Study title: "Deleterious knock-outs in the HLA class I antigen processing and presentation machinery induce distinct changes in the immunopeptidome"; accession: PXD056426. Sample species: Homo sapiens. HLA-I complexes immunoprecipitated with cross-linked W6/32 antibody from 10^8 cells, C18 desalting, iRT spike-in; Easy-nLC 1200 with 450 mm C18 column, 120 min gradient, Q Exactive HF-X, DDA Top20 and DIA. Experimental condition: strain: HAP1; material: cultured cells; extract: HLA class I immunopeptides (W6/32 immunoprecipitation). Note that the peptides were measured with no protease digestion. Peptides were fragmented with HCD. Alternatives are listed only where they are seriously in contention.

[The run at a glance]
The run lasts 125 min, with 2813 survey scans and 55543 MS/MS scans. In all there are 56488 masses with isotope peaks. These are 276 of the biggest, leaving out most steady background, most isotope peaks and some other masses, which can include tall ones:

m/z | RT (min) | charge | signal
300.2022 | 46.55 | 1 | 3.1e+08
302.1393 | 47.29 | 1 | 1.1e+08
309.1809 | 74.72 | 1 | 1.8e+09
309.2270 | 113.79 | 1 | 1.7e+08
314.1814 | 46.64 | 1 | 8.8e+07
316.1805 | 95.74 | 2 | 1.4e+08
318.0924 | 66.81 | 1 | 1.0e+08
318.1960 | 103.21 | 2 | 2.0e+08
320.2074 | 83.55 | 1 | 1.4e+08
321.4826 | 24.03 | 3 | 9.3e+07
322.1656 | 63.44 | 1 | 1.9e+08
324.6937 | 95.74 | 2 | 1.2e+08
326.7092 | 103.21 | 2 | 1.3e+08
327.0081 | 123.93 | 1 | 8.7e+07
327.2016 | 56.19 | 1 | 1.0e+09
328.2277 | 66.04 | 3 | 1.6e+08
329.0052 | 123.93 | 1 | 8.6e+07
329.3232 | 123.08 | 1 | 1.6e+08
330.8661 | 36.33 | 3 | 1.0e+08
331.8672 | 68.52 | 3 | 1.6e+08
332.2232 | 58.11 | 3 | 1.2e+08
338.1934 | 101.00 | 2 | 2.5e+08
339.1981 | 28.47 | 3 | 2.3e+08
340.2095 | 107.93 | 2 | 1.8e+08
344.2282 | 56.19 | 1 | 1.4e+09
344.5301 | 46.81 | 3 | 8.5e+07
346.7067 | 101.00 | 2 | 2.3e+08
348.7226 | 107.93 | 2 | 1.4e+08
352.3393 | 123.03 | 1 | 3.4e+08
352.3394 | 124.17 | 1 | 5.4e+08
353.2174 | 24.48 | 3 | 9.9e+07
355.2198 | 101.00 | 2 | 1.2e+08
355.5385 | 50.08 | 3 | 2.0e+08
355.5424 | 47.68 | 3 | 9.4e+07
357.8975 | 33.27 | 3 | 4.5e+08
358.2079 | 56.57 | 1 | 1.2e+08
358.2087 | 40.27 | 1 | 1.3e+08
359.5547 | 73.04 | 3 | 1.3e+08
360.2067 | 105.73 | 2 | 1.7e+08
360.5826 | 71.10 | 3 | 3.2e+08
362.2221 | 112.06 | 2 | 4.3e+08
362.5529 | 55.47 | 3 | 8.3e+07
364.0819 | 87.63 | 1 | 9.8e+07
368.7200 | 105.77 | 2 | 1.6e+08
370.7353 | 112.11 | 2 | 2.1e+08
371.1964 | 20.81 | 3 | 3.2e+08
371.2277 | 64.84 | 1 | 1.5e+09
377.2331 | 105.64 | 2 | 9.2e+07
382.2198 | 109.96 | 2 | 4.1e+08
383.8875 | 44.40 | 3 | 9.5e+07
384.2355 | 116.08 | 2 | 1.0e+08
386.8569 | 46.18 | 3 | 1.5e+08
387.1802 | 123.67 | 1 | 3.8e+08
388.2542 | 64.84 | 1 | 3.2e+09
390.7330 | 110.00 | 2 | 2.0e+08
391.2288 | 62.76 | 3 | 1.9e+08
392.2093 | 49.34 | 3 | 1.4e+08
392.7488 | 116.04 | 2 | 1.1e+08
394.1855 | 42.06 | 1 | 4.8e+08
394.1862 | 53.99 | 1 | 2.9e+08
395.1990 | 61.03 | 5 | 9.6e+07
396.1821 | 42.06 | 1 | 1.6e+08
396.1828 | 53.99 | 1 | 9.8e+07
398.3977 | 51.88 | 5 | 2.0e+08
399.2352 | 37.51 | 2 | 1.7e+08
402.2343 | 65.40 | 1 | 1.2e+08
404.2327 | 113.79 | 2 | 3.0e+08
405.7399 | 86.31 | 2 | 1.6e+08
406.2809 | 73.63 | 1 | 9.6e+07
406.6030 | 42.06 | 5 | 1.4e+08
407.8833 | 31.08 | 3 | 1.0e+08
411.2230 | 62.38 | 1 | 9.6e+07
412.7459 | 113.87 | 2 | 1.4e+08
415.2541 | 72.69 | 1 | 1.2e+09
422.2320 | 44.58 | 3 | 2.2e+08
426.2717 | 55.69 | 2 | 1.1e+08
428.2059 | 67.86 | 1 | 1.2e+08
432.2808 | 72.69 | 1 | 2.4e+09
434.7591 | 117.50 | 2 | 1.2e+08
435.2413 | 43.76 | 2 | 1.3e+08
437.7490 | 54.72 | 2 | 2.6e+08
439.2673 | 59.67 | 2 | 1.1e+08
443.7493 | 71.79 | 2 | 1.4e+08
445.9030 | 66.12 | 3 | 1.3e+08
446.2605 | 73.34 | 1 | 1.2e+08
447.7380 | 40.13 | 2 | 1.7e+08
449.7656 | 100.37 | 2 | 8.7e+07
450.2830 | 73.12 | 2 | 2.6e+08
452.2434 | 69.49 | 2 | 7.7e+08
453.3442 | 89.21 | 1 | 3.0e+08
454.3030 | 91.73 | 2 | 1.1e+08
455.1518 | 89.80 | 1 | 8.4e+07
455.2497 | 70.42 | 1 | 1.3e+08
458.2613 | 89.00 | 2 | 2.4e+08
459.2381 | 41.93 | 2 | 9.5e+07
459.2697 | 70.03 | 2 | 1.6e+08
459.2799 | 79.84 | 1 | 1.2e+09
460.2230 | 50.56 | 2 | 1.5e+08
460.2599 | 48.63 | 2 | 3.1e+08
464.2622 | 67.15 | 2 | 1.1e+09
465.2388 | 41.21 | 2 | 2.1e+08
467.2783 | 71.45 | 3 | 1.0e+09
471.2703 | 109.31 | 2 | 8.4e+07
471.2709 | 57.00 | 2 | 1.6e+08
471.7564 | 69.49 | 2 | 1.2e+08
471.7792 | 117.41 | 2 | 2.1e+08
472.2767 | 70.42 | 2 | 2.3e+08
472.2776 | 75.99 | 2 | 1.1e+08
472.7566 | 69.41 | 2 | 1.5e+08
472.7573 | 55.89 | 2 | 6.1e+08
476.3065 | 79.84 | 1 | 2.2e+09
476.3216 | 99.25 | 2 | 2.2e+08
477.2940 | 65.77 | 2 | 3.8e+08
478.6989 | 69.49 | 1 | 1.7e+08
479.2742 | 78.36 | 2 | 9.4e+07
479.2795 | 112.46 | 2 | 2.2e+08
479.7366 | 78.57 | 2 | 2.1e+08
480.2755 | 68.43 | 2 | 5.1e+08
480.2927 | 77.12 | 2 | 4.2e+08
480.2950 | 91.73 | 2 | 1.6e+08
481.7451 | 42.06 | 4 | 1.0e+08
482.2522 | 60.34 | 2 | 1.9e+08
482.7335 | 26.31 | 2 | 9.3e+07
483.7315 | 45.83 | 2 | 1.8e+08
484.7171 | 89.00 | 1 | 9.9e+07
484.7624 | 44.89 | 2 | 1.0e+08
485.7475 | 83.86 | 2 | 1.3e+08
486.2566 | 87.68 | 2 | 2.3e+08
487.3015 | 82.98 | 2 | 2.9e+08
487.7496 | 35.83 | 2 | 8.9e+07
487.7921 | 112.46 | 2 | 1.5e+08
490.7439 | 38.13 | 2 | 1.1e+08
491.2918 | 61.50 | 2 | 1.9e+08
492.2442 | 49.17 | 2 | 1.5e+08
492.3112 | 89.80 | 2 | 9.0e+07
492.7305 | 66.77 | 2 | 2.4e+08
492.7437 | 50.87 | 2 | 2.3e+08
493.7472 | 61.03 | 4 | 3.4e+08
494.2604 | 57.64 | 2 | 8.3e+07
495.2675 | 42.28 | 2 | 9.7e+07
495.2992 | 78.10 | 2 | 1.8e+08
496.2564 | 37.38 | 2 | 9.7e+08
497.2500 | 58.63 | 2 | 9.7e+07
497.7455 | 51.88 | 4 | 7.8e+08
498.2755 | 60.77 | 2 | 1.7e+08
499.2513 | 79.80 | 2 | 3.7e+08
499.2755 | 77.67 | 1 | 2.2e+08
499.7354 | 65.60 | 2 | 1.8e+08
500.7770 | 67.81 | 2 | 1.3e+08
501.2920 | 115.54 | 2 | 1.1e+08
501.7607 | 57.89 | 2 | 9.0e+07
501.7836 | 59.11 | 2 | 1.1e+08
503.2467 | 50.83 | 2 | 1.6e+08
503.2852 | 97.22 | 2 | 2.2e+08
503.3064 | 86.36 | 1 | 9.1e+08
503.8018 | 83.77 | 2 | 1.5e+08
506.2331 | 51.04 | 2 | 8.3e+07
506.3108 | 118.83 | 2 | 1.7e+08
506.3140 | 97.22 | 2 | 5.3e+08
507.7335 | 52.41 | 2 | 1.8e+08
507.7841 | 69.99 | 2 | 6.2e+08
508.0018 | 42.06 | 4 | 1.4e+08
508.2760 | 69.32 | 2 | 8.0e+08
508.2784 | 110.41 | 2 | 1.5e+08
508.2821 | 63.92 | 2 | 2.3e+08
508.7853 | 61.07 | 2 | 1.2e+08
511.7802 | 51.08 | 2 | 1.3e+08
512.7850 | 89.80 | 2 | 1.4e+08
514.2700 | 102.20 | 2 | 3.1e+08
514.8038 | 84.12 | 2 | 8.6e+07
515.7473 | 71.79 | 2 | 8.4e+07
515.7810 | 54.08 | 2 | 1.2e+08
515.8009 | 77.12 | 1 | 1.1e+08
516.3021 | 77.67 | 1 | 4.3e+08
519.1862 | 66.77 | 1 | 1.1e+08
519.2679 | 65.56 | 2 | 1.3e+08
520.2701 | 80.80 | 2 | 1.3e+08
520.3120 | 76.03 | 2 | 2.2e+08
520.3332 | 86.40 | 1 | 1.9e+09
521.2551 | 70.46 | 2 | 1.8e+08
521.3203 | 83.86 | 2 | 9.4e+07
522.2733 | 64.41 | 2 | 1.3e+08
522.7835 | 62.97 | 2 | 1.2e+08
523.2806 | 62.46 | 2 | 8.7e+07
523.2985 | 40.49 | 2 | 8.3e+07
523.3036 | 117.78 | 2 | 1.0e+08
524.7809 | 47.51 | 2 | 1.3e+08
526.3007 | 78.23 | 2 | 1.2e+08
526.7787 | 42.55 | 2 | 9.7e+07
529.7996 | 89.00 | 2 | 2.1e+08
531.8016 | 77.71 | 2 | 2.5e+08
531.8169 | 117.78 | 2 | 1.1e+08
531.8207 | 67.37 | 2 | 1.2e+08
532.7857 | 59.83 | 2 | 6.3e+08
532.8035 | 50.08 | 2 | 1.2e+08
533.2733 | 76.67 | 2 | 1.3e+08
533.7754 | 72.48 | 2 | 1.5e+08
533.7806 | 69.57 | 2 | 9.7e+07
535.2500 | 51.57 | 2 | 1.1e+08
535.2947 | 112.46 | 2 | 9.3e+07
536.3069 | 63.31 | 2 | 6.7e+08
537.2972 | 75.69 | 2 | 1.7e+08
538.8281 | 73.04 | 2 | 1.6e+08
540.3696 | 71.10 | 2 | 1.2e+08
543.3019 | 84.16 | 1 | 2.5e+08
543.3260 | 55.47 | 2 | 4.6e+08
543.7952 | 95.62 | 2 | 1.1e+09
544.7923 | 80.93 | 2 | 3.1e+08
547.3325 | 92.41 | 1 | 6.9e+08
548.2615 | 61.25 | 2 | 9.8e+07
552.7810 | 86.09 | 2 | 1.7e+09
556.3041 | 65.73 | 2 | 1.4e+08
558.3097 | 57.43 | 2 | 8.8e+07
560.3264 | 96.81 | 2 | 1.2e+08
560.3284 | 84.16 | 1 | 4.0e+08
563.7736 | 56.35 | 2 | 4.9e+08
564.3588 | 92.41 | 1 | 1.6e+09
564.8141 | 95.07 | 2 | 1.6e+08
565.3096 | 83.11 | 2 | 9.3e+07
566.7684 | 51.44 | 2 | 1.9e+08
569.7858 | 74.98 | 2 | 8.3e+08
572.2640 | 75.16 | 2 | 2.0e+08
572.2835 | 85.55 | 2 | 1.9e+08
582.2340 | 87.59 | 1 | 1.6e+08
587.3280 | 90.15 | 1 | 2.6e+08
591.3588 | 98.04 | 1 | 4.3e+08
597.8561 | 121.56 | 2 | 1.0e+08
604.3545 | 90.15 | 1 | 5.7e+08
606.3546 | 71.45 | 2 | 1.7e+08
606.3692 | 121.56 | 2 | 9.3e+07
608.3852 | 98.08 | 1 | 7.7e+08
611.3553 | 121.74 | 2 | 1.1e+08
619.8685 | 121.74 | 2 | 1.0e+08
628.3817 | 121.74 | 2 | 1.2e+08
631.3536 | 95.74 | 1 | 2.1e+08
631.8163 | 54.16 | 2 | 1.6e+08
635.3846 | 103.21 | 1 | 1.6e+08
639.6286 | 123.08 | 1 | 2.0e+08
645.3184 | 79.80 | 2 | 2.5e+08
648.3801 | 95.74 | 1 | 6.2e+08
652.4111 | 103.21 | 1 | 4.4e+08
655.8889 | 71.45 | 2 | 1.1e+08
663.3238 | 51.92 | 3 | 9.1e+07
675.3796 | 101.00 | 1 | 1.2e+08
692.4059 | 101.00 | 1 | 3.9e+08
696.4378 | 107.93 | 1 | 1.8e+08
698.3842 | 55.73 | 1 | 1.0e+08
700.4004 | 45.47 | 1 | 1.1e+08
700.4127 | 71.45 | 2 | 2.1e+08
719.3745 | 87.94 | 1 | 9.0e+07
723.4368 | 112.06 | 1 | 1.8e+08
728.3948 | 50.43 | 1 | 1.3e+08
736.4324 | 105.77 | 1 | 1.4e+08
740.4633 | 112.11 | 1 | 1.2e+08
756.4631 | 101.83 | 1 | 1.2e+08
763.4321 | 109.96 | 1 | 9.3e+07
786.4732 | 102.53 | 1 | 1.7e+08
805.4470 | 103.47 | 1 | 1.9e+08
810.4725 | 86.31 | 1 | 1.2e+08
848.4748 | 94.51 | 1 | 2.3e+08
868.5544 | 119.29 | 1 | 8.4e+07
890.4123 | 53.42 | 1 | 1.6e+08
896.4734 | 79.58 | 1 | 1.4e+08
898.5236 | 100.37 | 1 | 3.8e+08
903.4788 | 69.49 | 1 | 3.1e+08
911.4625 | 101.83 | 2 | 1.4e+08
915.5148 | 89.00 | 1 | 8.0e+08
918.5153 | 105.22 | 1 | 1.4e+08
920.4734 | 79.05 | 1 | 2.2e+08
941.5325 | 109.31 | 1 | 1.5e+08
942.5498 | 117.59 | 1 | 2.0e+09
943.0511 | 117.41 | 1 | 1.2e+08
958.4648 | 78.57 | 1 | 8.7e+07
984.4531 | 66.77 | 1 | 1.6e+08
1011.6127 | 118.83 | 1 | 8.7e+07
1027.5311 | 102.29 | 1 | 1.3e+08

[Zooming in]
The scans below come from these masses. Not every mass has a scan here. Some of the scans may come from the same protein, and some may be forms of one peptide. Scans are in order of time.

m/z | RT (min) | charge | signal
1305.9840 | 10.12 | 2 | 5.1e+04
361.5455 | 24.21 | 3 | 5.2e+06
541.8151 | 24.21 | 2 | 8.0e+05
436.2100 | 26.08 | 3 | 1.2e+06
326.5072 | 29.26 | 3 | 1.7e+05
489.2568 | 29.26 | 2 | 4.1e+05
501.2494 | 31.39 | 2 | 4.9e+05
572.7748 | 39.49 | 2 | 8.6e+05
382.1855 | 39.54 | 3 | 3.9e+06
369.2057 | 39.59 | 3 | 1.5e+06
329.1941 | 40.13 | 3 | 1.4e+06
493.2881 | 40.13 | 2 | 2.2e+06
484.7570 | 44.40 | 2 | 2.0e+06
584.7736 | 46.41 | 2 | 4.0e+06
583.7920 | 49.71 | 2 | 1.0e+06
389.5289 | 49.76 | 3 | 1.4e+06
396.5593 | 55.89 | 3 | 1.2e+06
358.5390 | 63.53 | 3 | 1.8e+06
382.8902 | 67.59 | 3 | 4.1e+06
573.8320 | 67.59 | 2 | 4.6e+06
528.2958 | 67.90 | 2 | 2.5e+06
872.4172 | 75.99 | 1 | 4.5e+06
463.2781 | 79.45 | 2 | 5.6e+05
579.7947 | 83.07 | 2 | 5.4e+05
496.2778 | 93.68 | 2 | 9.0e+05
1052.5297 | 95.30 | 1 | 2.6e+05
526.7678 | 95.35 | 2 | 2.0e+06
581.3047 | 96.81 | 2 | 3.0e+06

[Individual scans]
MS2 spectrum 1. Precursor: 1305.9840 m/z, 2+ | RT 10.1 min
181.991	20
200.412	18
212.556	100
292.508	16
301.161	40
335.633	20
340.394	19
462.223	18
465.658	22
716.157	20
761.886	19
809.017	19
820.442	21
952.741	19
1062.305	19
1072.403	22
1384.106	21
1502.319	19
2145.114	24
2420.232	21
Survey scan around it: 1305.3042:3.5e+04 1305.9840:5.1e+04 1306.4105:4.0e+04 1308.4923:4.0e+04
Annotated peaks: none made
Interpretation: unassigned

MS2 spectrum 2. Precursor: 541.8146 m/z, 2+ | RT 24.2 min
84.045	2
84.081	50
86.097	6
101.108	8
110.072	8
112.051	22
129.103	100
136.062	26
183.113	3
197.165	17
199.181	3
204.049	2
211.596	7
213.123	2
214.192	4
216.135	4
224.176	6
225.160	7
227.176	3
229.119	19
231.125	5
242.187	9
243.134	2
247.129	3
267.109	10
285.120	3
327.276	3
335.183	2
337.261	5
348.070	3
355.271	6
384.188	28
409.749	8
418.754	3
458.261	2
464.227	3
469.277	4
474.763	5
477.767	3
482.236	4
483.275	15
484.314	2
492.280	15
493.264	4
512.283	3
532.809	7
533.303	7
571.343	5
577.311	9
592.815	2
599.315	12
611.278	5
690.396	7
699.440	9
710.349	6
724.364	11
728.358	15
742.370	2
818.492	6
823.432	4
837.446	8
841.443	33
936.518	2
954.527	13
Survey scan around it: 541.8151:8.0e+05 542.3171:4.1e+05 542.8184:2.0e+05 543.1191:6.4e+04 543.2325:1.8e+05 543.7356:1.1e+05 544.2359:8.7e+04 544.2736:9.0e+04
Annotated peaks: immonium E-H2O = 84.05, immonium K-NH3 = 84.08, immonium L/I = 86.10, a1 = 101.11, immonium H = 110.07, internal LI-CO = 199.18, a2 = 214.19, internal SK = 216.14, b2-H2O = 224.18, b2-NH3 = 225.16, internal LI = 227.18, y2-H2O = 229.12, b2 = 242.19, internal IE = 243.13, y2 = 247.13, internal HE = 267.11, a3 = 327.28, b3-H2O = 337.26, b3 = 355.27, y3 = 384.19, b7-H2O++ = 409.75, b7++ = 418.75, internal IESK = 458.26, b8-NH3++ = 474.76, y8++ = 477.77, internal ESKH = 482.24, b8++ = 483.28, b4 = 484.31, y4 = 512.28, parent-H2O++ = 532.81, parent-NH3++ = 533.30, b5 = 571.34, y5 = 599.32, b6 = 699.44, y6-H2O = 710.35, y6 = 728.36, b7-H2O = 818.49, y7-H2O = 823.43, y7 = 841.44, y8-H2O = 936.52, y8 = 954.53
Interpretation: KLIESKHEV
Certainty: secure, 99%
Not ruled out: none

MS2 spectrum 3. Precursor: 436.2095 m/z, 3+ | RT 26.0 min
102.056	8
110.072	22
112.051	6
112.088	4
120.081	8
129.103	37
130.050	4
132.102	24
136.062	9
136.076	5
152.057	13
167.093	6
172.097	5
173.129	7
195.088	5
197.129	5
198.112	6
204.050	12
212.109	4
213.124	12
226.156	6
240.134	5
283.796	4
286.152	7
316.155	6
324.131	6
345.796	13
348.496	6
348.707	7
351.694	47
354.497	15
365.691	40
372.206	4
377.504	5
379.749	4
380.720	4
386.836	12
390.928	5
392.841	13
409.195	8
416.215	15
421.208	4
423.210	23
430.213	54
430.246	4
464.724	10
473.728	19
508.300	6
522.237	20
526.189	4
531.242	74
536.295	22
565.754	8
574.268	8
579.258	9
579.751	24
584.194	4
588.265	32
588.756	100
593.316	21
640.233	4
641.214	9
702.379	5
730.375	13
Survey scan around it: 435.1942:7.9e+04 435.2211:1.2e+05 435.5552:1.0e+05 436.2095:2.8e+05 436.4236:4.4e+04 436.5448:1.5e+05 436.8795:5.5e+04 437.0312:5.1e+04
Annotated peaks: immonium E = 102.06, immonium H = 110.07, immonium R-NH3 = 112.09, y1 = 132.10, internal GH-CO = 167.09, internal GH = 195.09, b3++ = 212.11, b2 = 286.15, internal GHE = 324.13, b6++ = 365.69, b7-H2O++ = 421.21, b3 = 423.21, b7++ = 430.21, b8-H2O++ = 464.72, b8++ = 473.73, a4 = 508.30, b9-H2O++ = 522.24, b9++ = 531.24, b4 = 536.30, b10-H2O++ = 579.26, b10-NH3++ = 579.75, b10++ = 588.27, b5 = 593.32, a6 = 702.38, b6 = 730.38
Interpretation: REHLGHESDNL
Certainty: secure, 99%
Not ruled out: none

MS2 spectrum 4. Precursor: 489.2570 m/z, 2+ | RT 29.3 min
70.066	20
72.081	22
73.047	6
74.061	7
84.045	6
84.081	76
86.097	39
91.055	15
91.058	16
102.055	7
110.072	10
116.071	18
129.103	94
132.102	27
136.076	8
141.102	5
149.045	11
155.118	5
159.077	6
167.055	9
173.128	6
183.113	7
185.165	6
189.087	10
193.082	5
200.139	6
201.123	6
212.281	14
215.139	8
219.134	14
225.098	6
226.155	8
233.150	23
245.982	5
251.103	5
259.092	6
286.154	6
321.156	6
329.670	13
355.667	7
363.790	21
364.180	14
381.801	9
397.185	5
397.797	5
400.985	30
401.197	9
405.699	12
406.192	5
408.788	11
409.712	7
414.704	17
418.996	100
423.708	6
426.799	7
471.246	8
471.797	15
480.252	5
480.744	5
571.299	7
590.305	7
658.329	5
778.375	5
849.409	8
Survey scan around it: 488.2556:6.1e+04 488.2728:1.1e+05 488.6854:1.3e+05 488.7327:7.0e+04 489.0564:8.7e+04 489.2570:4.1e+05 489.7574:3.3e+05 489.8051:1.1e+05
Annotated peaks: immonium T = 74.06, immonium K-NH3 = 84.08, immonium L/I = 86.10, immonium H = 110.07, y1 = 132.10, b2-NH3 = 183.11, b2 = 200.14, y2-H2O = 215.14, y2 = 233.15, b5++ = 286.15, b6-NH3++ = 321.16, b6++ = 329.67, b7-H2O++ = 364.18, b8-H2O++ = 414.70, b8++ = 423.71, parent-H2O++ = 480.25, parent-NH3++ = 480.74, b5 = 571.30, b6 = 658.33, y7 = 778.38, y8 = 849.41
Interpretation: KAFSHSSTL
Certainty: secure, 99%
Not ruled out: none

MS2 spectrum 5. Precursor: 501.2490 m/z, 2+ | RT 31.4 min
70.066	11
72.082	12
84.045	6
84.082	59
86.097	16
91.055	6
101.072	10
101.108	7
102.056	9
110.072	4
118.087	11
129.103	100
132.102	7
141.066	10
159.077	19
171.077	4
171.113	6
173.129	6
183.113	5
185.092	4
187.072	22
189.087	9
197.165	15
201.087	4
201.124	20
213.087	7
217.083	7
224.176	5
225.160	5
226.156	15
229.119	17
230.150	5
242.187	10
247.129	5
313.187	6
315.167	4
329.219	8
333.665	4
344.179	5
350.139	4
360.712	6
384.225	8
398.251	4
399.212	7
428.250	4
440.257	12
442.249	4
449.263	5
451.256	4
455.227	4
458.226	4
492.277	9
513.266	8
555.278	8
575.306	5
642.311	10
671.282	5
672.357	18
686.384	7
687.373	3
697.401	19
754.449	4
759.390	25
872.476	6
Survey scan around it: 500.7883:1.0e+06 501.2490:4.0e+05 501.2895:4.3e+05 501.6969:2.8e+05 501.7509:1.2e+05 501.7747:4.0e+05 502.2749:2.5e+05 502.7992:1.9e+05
Annotated peaks: immonium P = 70.07, immonium E-H2O = 84.05, immonium K-NH3 = 84.08, immonium L/I = 86.10, immonium Q = 101.07, immonium K = 101.11, immonium E = 102.06, y1 = 132.10, a2 = 159.08, b2 = 187.07, y2-H2O = 229.12, y2 = 247.13, y3 = 344.18, y7-H2O++ = 399.21, y4 = 458.23, y6 = 687.37
Interpretation: GEQTKNPDL
Certainty: secure, 99%
Not ruled out: none
Probably co-isolated: KLSPKAEEV (2+, m/z 500.79): y1 = 118.09, b2 = 242.19, b3 = 329.22, y5 = 575.31, y6 = 672.36, b7 = 754.45, y7 = 759.39, y8 = 872.48

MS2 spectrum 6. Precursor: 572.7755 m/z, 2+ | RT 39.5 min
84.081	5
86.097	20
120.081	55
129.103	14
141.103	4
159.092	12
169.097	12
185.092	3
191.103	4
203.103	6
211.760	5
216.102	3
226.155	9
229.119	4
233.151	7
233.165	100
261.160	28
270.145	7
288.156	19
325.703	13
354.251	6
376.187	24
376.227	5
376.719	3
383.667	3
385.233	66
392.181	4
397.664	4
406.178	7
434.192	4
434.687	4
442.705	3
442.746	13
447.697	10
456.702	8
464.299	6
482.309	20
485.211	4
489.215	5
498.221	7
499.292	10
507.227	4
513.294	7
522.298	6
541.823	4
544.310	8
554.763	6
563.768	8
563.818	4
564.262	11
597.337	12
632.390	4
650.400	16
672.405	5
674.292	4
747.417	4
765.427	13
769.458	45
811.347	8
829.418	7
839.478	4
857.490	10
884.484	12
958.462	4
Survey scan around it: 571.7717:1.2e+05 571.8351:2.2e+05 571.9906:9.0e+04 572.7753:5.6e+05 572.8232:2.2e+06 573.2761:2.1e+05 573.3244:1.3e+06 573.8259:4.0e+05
Annotated peaks: immonium L/I = 86.10, immonium W = 159.09, y2 = 233.15, b6-NH3++ = 397.66, b6++ = 406.18, b7-H2O++ = 447.70, b7++ = 456.70, b8-H2O++ = 498.22, b8++ = 507.23, parent-H2O++ = 563.77, parent-NH3++ = 564.26, b5 = 674.29, b6 = 811.35, y7 = 829.42, y8 = 958.46
Interpretation: WESRDHTTL
Certainty: secure, 98%
Not ruled out: none

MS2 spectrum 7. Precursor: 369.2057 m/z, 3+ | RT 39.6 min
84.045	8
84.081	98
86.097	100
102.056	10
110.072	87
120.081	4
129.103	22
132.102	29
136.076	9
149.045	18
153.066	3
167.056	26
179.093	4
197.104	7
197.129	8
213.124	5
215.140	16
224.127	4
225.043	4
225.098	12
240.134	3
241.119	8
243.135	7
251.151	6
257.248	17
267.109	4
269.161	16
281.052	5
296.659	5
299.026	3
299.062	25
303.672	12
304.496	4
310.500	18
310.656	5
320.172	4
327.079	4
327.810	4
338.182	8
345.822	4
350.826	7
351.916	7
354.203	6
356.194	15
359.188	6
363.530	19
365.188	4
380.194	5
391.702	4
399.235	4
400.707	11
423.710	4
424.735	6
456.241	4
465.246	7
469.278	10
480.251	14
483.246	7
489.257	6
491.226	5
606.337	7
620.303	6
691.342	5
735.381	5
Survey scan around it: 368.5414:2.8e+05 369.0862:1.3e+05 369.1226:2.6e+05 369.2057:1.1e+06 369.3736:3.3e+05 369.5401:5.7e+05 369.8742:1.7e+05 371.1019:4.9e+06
Annotated peaks: immonium E-H2O = 84.05, immonium K-NH3 = 84.08, immonium L/I = 86.10, immonium E = 102.06, immonium H = 110.07, y1 = 132.10, internal SH-CO = 197.10, internal EL-CO = 215.14, internal SH = 225.10, b2-H2O = 240.13, b2-NH3 = 241.12, internal EL = 243.14, y2-H2O = 251.15, internal EH = 267.11, y2 = 269.16, y5++ = 303.67, b5-NH3++ = 310.66, y3-H2O = 338.18, b3-NH3 = 354.20, y3 = 356.19, y6-H2O++ = 359.19, parent-NH3+++ = 363.53, internal LEH = 380.19, y7++ = 424.74, y4 = 469.28, y8-H2O++ = 480.25, b4-NH3 = 483.25, y8++ = 489.26, y5 = 606.34, b5-NH3 = 620.30, y6 = 735.38
Interpretation: KELEHLSHI
Certainty: secure, 99%
Not ruled out: none

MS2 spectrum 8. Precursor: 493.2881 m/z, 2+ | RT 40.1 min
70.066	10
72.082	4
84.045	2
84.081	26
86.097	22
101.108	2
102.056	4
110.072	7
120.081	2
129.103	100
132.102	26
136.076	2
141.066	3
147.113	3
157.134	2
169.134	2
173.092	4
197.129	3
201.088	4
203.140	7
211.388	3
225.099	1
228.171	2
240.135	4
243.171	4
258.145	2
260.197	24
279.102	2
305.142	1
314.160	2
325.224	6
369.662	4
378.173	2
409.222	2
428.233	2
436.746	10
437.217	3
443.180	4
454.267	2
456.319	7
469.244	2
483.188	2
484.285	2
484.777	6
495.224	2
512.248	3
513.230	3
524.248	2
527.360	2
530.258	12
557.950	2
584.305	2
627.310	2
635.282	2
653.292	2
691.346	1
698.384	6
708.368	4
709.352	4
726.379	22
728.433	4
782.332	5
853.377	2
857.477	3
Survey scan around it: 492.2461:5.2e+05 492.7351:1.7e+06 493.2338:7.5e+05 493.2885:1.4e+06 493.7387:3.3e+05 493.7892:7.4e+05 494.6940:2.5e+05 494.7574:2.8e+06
Annotated peaks: immonium P = 70.07, immonium V = 72.08, immonium E-H2O = 84.05, immonium K-NH3 = 84.08, immonium L/I = 86.10, a1 = 101.11, immonium E = 102.06, y1 = 132.10, internal PV-CO = 169.13, internal PV = 197.13, internal VK = 228.17, b2-H2O = 240.14, y2-NH3 = 243.17, b2 = 258.15, y2 = 260.20, b6++ = 314.16, internal PVK = 325.22, y4 = 456.32, parent-H2O++ = 484.29, parent-NH3++ = 484.78, b5-H2O = 512.25, b5-NH3 = 513.23, y5 = 527.36, b5 = 530.26, b6 = 627.31, a7 = 698.38, b7-H2O = 708.37, b7-NH3 = 709.35, b7 = 726.38, y7 = 728.43, y8 = 857.48
Interpretation: KENSAPVKL
Certainty: secure, 99%
Not ruled out: none

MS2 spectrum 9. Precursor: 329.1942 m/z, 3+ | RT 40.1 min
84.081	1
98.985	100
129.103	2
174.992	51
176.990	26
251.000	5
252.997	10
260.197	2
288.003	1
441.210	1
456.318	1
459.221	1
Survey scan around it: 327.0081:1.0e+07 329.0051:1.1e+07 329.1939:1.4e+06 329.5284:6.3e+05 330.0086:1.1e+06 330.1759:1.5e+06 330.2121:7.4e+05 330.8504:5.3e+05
Annotated peaks: immonium K-NH3 = 84.08, y2 = 260.20, b4-H2O = 441.21, y4 = 456.32, b4 = 459.22
Interpretation: KENSAPVKL
Certainty: probable, 90%
Not ruled out: none

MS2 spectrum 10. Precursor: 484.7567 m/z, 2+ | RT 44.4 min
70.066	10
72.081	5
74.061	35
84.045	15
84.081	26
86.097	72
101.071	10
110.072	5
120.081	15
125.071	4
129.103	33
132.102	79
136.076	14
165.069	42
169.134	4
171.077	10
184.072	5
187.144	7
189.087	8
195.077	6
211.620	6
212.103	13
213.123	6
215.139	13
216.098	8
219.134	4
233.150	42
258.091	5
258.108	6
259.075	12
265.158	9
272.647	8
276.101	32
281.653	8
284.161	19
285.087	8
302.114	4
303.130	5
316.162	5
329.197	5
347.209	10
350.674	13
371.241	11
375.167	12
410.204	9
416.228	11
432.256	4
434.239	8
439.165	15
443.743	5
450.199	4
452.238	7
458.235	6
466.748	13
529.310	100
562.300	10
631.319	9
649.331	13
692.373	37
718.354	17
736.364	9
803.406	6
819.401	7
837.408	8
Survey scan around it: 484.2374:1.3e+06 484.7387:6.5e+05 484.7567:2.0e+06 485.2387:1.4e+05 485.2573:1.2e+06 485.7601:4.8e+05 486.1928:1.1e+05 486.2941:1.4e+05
Annotated peaks: immonium T = 74.06, immonium Q-NH3 = 84.05, immonium K-NH3 = 84.08, immonium L/I = 86.10, immonium Q = 101.07, immonium F = 120.08, y1 = 132.10, y2-H2O = 215.14, y2 = 233.15, b5-H2O++ = 272.65, b5++ = 281.65, internal SQS = 303.13, b6-H2O++ = 316.16, b3-H2O = 329.20, b3 = 347.21, b8-H2O++ = 410.20, b4-H2O = 416.23, b4 = 434.24, internal FSQS = 450.20, b5 = 562.30, b6-H2O = 631.32, b6 = 649.33, b7-H2O = 718.35, b7 = 736.36, b8-H2O = 819.40, b8 = 837.41
Interpretation: KAFSQSSTL
Certainty: secure, 99%
Not ruled out: none

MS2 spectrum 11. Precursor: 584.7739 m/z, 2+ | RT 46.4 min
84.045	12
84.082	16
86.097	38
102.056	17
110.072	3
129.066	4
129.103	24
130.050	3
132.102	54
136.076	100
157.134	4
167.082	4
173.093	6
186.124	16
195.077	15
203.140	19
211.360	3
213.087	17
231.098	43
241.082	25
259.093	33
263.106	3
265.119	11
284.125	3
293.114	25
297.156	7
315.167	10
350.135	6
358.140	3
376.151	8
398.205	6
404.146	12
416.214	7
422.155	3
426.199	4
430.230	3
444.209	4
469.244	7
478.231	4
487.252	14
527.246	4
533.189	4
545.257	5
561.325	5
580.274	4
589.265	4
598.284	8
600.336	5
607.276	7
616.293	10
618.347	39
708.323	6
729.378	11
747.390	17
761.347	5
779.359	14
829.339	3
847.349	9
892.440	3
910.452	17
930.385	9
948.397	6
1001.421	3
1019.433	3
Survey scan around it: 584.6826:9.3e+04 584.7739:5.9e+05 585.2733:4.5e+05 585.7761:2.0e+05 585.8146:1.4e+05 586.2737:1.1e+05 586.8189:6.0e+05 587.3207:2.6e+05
Annotated peaks: immonium E-H2O = 84.05, immonium K-NH3 = 84.08, immonium L/I = 86.10, a1 = 102.06, y1 = 132.10, immonium Y = 136.08, internal TA = 173.09, internal GK = 186.12, y2 = 203.14, a2 = 231.10, b2-H2O = 241.08, b2 = 259.09, internal EY-CO = 265.12, internal EY = 293.11, internal EGK-H2O = 297.16, internal EGK = 315.17, internal YEG = 350.14, b3-H2O = 404.15, internal GKET = 416.21, b3 = 422.16, internal KETA = 430.23, internal EGKE = 444.21, internal YEGK = 478.23, b4-H2O = 533.19, y5 = 561.33, y6-H2O = 600.34, y6 = 618.35, y7-H2O = 729.38, y7 = 747.39, b7-H2O = 847.35, y8-H2O = 892.44, y8 = 910.45, b8-H2O = 948.40, b9-H2O = 1019.43
Interpretation: EEYEGKETAL
Certainty: secure, 99%
Not ruled out: none

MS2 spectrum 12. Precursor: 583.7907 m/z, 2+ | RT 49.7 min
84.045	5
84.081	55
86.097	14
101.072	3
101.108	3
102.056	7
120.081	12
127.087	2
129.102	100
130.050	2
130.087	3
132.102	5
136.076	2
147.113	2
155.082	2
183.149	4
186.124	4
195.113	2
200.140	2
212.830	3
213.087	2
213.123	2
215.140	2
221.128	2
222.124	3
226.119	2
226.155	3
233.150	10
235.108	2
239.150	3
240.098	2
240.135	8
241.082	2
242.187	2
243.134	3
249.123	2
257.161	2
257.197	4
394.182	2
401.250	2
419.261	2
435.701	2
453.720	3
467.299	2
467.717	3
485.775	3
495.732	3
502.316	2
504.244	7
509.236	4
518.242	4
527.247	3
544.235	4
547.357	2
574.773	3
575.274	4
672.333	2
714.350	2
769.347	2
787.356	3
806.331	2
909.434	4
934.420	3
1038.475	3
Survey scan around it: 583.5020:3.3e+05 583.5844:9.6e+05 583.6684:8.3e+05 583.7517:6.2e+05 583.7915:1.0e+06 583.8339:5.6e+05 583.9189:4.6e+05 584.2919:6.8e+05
Annotated peaks: immonium E-H2O = 84.05, immonium K-NH3 = 84.08, immonium L/I = 86.10, a1 = 101.11, immonium E = 102.06, immonium F = 120.08, y1 = 132.10, y2-H2O = 215.14, y2 = 233.15, b2-H2O = 240.14, b7++ = 394.18, b8++ = 467.72, b9-H2O++ = 509.24, b9++ = 518.24, b5 = 544.24, parent-NH3++ = 575.27, b6 = 672.33, b7-H2O = 769.35, b7 = 787.36, y8 = 909.43, b8 = 934.42, y9 = 1038.48
Interpretation: KEGNDKDFTL
Certainty: secure, 99%
Not ruled out: none

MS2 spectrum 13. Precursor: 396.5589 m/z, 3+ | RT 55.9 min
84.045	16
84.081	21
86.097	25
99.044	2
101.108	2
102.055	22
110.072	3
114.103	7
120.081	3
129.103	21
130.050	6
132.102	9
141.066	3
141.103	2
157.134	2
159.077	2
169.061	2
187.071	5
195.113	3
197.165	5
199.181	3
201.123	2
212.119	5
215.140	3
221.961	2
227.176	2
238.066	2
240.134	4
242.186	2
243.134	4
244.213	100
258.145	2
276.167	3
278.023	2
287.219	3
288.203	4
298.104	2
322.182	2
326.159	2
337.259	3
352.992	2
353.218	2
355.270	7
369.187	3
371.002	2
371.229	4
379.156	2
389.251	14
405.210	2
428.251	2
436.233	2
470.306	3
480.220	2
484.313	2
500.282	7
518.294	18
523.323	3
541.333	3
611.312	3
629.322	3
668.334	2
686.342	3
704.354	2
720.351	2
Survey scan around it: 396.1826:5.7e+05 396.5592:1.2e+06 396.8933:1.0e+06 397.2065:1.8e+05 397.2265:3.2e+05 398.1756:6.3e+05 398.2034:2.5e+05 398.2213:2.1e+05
Annotated peaks: immonium E-H2O = 84.05, immonium K-NH3 = 84.08, immonium L/I = 86.10, a1 = 101.11, immonium E = 102.06, y1 = 132.10, b2 = 242.19, y2 = 288.20, b3-H2O = 337.26, b3 = 355.27, y3 = 389.25, b4 = 484.31, y4-H2O = 500.28, y4 = 518.29, b5-H2O = 523.32, b5 = 541.33, y5-H2O = 629.32, y6-H2O = 686.34, y6 = 704.35
Interpretation: KLLEGEETRL
Certainty: secure, 99%
Not ruled out: none

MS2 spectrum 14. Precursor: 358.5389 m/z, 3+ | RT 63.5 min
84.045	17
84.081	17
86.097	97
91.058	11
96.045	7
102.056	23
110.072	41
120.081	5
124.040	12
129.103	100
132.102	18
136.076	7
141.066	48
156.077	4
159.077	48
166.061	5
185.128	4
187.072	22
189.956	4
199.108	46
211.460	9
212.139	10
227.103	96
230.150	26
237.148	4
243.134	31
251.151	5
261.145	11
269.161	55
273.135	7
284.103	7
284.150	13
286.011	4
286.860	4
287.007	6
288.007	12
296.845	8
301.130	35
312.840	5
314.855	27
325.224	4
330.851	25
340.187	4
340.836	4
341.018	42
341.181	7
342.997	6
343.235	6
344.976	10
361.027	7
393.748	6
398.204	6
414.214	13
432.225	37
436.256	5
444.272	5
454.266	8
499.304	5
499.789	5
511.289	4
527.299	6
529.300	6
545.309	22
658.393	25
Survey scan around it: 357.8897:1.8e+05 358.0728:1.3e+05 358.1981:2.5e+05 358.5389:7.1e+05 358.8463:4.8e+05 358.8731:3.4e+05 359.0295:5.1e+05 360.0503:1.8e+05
Annotated peaks: immonium E-H2O = 84.05, immonium K-NH3 = 84.08, immonium L/I = 86.10, immonium E = 102.06, immonium H = 110.07, y1 = 132.10, immonium Y = 136.08, a2 = 159.08, b2 = 187.07, y2-H2O = 251.15, y2 = 269.16, internal TKI-H2O = 325.22, internal TKI = 343.24, y6++ = 393.75, b4-H2O = 398.20, y3-H2O = 414.21, y3 = 432.23, y7++ = 444.27, y8-H2O++ = 499.79, b5-H2O = 511.29, y4-H2O = 527.30, b5 = 529.30, y4 = 545.31, y5 = 658.39
Interpretation: GETKIIYHL
Certainty: secure, 99%
Not ruled out: none

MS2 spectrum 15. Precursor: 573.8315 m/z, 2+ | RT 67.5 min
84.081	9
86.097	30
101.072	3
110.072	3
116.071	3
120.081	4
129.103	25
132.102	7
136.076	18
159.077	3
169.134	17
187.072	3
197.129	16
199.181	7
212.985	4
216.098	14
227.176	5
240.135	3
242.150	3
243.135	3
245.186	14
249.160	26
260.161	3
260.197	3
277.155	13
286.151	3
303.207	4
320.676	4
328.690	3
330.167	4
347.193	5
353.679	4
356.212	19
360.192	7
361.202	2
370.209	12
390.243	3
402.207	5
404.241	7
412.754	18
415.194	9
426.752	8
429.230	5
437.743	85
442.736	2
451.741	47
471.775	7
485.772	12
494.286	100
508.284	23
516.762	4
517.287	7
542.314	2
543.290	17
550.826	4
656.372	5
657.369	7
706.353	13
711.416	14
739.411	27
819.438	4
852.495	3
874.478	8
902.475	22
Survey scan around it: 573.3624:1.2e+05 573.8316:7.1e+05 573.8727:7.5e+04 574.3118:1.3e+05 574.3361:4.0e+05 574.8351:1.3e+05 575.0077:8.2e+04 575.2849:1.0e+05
Annotated peaks: immonium K-NH3 = 84.08, immonium L/I = 86.10, y1 = 132.10, immonium Y = 136.08, y2-H2O = 227.18, y2 = 245.19, b2 = 286.15, b5++ = 320.68, internal PVY = 360.19, b6-H2O++ = 361.20, b6++ = 370.21, b3 = 415.19, b7-H2O++ = 442.74, b7++ = 451.74, b8++ = 508.28, b4 = 543.29, a6 = 711.42, b6 = 739.41, a7 = 874.48, b7 = 902.48
Interpretation: REEKPVYIL
Certainty: secure, 99%
Not ruled out: none

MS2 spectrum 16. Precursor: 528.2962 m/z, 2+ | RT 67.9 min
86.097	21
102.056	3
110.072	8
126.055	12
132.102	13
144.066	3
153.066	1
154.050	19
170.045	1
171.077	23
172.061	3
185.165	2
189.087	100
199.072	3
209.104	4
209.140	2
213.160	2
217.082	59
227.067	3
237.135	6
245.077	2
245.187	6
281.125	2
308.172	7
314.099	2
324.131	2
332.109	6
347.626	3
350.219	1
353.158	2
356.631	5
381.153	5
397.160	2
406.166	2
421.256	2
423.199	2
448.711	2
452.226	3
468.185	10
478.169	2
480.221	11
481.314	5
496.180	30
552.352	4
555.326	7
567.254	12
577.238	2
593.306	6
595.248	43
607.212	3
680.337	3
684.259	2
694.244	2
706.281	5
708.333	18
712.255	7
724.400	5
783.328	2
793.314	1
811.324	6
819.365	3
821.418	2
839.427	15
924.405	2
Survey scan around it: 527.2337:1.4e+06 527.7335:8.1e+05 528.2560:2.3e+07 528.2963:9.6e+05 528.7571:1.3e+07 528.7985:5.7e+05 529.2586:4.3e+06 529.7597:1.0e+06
Annotated peaks: none made
Interpretation: unassigned

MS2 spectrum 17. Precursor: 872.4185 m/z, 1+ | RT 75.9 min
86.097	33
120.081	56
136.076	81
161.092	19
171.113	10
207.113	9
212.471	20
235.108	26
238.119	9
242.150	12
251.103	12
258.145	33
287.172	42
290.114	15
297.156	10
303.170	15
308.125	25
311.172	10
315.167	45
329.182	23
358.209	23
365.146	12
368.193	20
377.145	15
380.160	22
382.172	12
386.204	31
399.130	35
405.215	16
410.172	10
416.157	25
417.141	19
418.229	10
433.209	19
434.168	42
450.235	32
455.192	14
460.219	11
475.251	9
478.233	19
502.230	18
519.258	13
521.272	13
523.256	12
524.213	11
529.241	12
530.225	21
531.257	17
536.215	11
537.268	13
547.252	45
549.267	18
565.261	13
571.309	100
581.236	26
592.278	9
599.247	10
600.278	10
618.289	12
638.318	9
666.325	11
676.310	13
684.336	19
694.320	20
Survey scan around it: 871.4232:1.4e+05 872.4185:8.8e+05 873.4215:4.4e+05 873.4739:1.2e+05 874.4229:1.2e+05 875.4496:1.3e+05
Annotated peaks: immonium L/I = 86.10, immonium F = 120.08, immonium Y = 136.08, y2 = 161.09, a2 = 207.11, b2 = 235.11, internal GLA = 242.15, internal SGL = 258.15, internal SYG-H2O = 290.11, internal SYG = 308.13, internal GSGL = 315.17, internal SGLA = 329.18, internal YGSG = 365.15, y5 = 418.23, b4 = 455.19, y6 = 475.25, b5-H2O = 524.21, b6-H2O = 581.24, b6 = 599.25, y7 = 638.32, b7-H2O = 694.32
Interpretation: FSYGSGLAA
Certainty: secure, 99%
Not ruled out: none

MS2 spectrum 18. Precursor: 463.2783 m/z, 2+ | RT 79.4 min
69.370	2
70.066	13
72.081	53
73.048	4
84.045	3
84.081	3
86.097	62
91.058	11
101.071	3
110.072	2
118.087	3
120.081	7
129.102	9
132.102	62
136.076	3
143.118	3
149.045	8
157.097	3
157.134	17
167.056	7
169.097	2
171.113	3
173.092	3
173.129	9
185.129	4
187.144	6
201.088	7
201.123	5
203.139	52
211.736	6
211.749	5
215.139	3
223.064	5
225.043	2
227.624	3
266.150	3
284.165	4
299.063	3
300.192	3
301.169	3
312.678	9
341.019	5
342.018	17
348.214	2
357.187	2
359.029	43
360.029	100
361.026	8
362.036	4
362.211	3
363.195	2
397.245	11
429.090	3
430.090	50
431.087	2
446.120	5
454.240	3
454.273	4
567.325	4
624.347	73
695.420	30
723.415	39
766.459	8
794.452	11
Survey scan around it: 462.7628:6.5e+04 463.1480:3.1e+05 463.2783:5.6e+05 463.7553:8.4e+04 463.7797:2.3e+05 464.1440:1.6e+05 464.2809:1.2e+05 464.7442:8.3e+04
Annotated peaks: immonium P = 70.07, immonium V = 72.08, immonium E-H2O = 84.05, immonium L/I = 86.10, internal GV-CO = 129.10, y1 = 132.10, internal LG-CO = 143.12, internal GV = 157.10, internal AP = 169.10, internal LG = 171.11, internal EA-CO = 173.09, y2-H2O = 185.13, internal EA = 201.09, y2 = 203.14, b4++ = 227.62, b5++ = 284.17, b6++ = 312.68, b3 = 357.19, b7++ = 362.21, b4 = 454.24, parent-H2O++ = 454.27, b5 = 567.33, b6 = 624.35, a7 = 695.42, b7 = 723.42, a8 = 766.46, b8 = 794.45
Interpretation: REAPLGVAI
Certainty: secure, 99%
Not ruled out: none

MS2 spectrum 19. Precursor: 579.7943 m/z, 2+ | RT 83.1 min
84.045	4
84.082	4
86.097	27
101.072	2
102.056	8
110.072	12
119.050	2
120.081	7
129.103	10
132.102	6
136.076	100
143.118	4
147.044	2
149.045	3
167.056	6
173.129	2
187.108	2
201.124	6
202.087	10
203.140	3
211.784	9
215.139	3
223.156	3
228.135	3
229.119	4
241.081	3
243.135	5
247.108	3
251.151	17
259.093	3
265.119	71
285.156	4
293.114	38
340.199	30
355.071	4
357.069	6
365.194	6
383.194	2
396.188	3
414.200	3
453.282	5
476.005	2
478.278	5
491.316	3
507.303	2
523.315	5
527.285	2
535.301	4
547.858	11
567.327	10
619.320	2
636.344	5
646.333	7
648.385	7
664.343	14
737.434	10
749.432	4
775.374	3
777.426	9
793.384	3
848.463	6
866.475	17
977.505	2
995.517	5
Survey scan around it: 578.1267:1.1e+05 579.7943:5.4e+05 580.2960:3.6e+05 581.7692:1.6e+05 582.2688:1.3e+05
Annotated peaks: immonium E-H2O = 84.05, immonium L/I = 86.10, immonium E = 102.06, immonium H = 110.07, immonium Y = 136.08, y2 = 203.14, internal IH-CO = 223.16, internal IN = 228.14, internal EE-H2O = 241.08, internal IH = 251.15, internal EE = 259.09, a2 = 265.12, internal GIN = 285.16, b2 = 293.11, y3 = 340.20, internal NIH = 365.19, internal EGIN = 414.20, y4 = 453.28, internal INIH = 478.28, y5 = 567.33, y7 = 737.43, y8-H2O = 848.46, y8 = 866.48, y9-H2O = 977.51, y9 = 995.52
Interpretation: YEEGINIHLA
Certainty: secure, 99%
Not ruled out: none

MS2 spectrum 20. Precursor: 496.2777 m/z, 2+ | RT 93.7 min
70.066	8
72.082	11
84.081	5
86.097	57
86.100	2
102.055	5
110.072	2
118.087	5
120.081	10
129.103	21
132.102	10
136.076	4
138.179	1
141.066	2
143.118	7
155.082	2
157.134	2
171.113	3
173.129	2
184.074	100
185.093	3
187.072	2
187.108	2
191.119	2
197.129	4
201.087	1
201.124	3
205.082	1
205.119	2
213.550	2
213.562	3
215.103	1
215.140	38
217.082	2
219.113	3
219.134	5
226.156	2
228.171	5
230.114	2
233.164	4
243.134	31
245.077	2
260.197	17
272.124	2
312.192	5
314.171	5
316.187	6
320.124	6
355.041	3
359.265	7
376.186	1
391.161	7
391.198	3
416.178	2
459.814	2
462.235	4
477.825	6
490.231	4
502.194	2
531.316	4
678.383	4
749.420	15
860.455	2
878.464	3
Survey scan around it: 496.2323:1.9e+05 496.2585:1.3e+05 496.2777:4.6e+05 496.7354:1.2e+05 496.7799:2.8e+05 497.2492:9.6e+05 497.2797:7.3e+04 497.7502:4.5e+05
Annotated peaks: immonium V = 72.08, immonium K-NH3 = 84.08, immonium L/I = 86.10, immonium E = 102.06, immonium F = 120.08, y1 = 132.10, internal DV-CO = 187.11, internal AF-CO = 191.12, internal EA = 201.09, internal DV = 215.10, a2 = 215.14, internal AF = 219.11, internal VK = 228.17, b2 = 243.13, y2 = 260.20, internal GDV = 272.12, b3 = 314.17, internal FGD = 320.12, y3 = 359.27, internal AFGD = 391.16, y5 = 531.32, y6 = 678.38, y7 = 749.42, b8 = 860.46, y8 = 878.46
Interpretation: LEAFGDVKL
Certainty: secure, 99%
Not ruled out: none

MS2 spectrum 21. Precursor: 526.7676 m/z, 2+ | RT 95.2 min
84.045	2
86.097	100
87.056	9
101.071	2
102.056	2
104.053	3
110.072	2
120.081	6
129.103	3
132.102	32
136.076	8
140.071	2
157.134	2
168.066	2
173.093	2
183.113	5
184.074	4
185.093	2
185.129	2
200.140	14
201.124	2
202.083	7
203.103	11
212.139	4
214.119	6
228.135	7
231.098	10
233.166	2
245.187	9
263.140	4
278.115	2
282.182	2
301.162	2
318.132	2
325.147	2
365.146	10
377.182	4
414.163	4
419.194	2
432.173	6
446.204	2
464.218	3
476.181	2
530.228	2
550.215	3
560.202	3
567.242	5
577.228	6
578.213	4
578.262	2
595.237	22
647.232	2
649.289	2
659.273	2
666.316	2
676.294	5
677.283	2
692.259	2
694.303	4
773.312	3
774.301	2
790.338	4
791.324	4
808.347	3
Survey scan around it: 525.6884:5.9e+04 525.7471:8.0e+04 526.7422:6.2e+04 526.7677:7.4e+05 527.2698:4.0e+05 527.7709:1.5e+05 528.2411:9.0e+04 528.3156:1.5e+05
Annotated peaks: immonium E-H2O = 84.05, immonium L/I = 86.10, immonium N = 87.06, immonium E = 102.06, y1 = 132.10, immonium Y = 136.08, internal NI-CO = 200.14, internal SN = 202.08, a2 = 203.10, internal VN = 214.12, internal NI = 228.14, b2 = 231.10, y2 = 245.19, internal YV = 263.14, internal NY = 278.12, b3 = 318.13, internal SNY = 365.15, internal NYV = 377.18, b4-H2O = 414.16, b4 = 432.17, internal SNYV = 464.22, a5 = 567.24, b5-H2O = 577.23, b5-NH3 = 578.21, b5 = 595.24, b6-H2O = 676.29, b6-NH3 = 677.28, b6 = 694.30, b7-H2O = 790.34, b7-NH3 = 791.32, b7 = 808.35
Interpretation: TESNYVNIL
Certainty: secure, 99%
Not ruled out: none

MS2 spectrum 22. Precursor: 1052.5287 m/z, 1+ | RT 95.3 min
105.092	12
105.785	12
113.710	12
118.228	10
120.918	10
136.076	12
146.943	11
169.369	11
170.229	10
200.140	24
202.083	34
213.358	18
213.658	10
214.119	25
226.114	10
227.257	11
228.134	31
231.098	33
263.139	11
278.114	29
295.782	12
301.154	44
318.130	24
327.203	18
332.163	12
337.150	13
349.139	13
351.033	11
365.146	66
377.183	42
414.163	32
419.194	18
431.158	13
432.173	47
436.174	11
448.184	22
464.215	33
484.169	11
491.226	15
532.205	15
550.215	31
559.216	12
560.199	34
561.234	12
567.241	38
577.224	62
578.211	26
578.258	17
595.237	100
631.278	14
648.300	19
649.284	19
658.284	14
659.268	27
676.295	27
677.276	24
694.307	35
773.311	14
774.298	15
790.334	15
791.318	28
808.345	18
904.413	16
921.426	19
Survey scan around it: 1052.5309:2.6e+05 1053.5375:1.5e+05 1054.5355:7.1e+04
Same neutral mass as scan 21, at another charge and at about the same time. Recurring here: scan 21's b2, b3, b4, b5, b6 and b7.
Annotated peaks: immonium Y = 136.08, b2 = 231.10, b3 = 318.13, internal VNI = 327.20, internal SNY = 365.15, internal NYV = 377.18, b4-H2O = 414.16, b4 = 432.17, internal SNYV = 464.22, internal NYVN = 491.23, a5 = 567.24, b5-H2O = 577.22, b5-NH3 = 578.21, b5 = 595.24, b6-H2O = 676.30, b6-NH3 = 677.28, b6 = 694.31, b7-H2O = 790.33, b7-NH3 = 791.32, b7 = 808.35, b8-NH3 = 904.41, b8 = 921.43
Interpretation: TESNYVNIL
Certainty: secure, 99%
Not ruled out: none

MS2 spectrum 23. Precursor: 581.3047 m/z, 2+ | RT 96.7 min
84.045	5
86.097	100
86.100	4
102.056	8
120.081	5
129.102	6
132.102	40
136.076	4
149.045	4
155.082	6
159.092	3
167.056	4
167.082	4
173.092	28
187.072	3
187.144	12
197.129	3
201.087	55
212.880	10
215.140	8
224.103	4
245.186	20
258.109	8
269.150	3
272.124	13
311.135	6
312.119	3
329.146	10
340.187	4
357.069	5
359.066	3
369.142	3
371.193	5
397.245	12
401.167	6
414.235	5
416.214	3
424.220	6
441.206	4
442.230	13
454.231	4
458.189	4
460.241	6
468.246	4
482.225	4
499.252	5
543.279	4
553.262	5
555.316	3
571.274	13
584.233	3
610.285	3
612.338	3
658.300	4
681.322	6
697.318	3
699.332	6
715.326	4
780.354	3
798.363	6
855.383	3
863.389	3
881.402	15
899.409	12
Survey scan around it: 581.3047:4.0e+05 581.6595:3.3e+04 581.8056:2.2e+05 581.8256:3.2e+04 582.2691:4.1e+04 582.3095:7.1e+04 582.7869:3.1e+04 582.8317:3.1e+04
Annotated peaks: immonium E-H2O = 84.05, immonium L/I = 86.10, immonium E = 102.06, y1 = 132.10, a2 = 173.09, internal EG = 187.07, internal TL-CO = 187.14, internal TL-H2O = 197.13, b2 = 201.09, internal TL = 215.14, y2 = 245.19, internal AEG = 258.11, b3 = 272.12, internal AEGL = 371.19, b4 = 401.17, b5 = 458.19, a6 = 543.28, b6-H2O = 553.26, b6 = 571.27, b7 = 658.30, b8-H2O = 697.32, b8 = 715.33, b9-H2O = 798.36, b10-H2O = 899.41
Interpretation: AEAEGLSGTTLL
Certainty: secure, 99%
Not ruled out: none

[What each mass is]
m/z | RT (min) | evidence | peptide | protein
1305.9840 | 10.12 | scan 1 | unlabelled | -
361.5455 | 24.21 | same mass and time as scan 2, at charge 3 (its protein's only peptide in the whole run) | KLIESKHEV | UBE2H (rests on one peptide)
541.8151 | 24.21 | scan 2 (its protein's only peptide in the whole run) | KLIESKHEV | UBE2H (rests on one peptide)
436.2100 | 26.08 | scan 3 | REHLGHESDNL | CIAPIN1
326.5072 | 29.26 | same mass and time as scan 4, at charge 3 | KAFSHSSTL | ZNF91
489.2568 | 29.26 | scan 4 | KAFSHSSTL | ZNF91
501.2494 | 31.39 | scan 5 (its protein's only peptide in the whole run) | GEQTKNPDL | SMARCC2 (rests on one peptide)
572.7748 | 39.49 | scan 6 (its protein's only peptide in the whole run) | WESRDHTTL | SRGAP2C (rests on one peptide)
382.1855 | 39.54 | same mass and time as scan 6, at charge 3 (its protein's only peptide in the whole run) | WESRDHTTL | SRGAP2C (rests on one peptide)
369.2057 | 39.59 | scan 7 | KELEHLSHI | THOC7
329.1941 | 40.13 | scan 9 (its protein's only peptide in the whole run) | KENSAPVKL | CASK (rests on one peptide)
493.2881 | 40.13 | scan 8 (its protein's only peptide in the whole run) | KENSAPVKL | CASK (rests on one peptide)
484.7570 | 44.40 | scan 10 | KAFSQSSTL | ZNF91 (or a close relative)
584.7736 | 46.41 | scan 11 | EEYEGKETAL | CSTF3
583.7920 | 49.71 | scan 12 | KEGNDKDFTL | HMGCS1
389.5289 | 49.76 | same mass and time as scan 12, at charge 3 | KEGNDKDFTL | HMGCS1
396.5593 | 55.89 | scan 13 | KLLEGEETRL | NEFL
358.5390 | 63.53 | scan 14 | GETKIIYHL | DVL3
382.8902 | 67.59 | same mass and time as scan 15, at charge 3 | REEKPVYIL | CDH6
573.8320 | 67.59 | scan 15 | REEKPVYIL | CDH6
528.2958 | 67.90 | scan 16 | unlabelled | -
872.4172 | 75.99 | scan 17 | FSYGSGLAA | HMGCS1 (or a close relative)
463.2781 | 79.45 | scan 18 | REAPLGVAI | MAML1
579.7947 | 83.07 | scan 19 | YEEGINIHLA | CSTF3
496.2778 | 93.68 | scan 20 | LEAFGDVKL | HMGCS1
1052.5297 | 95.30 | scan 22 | TESNYVNIL | ECT2
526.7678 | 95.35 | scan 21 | TESNYVNIL | ECT2
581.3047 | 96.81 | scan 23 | AEAEGLSGTTLL | RABAC1

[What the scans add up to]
- Scans 4 and 10: 2 peptides of Zinc finger protein 91 (ZNF91, Q05481). These scans cover residues 301-309 and 945-953 of its 1191 residues. 1 of the peptides could also come from a close relative.
- Scans 11 and 19: 2 peptides of Cleavage stimulation factor subunit 3 (CSTF3, Q12996). These scans cover residues 193-202 and 514-523 of its 717 residues.
- Scans 12, 17 and 20: 3 peptides of Hydroxymethylglutaryl-CoA synthase, cytoplasmic (HMGCS1, Q01581). These scans cover residues 246-255, 298-306 and 373-381 of its 520 residues. 1 of the peptides could also come from a close relative.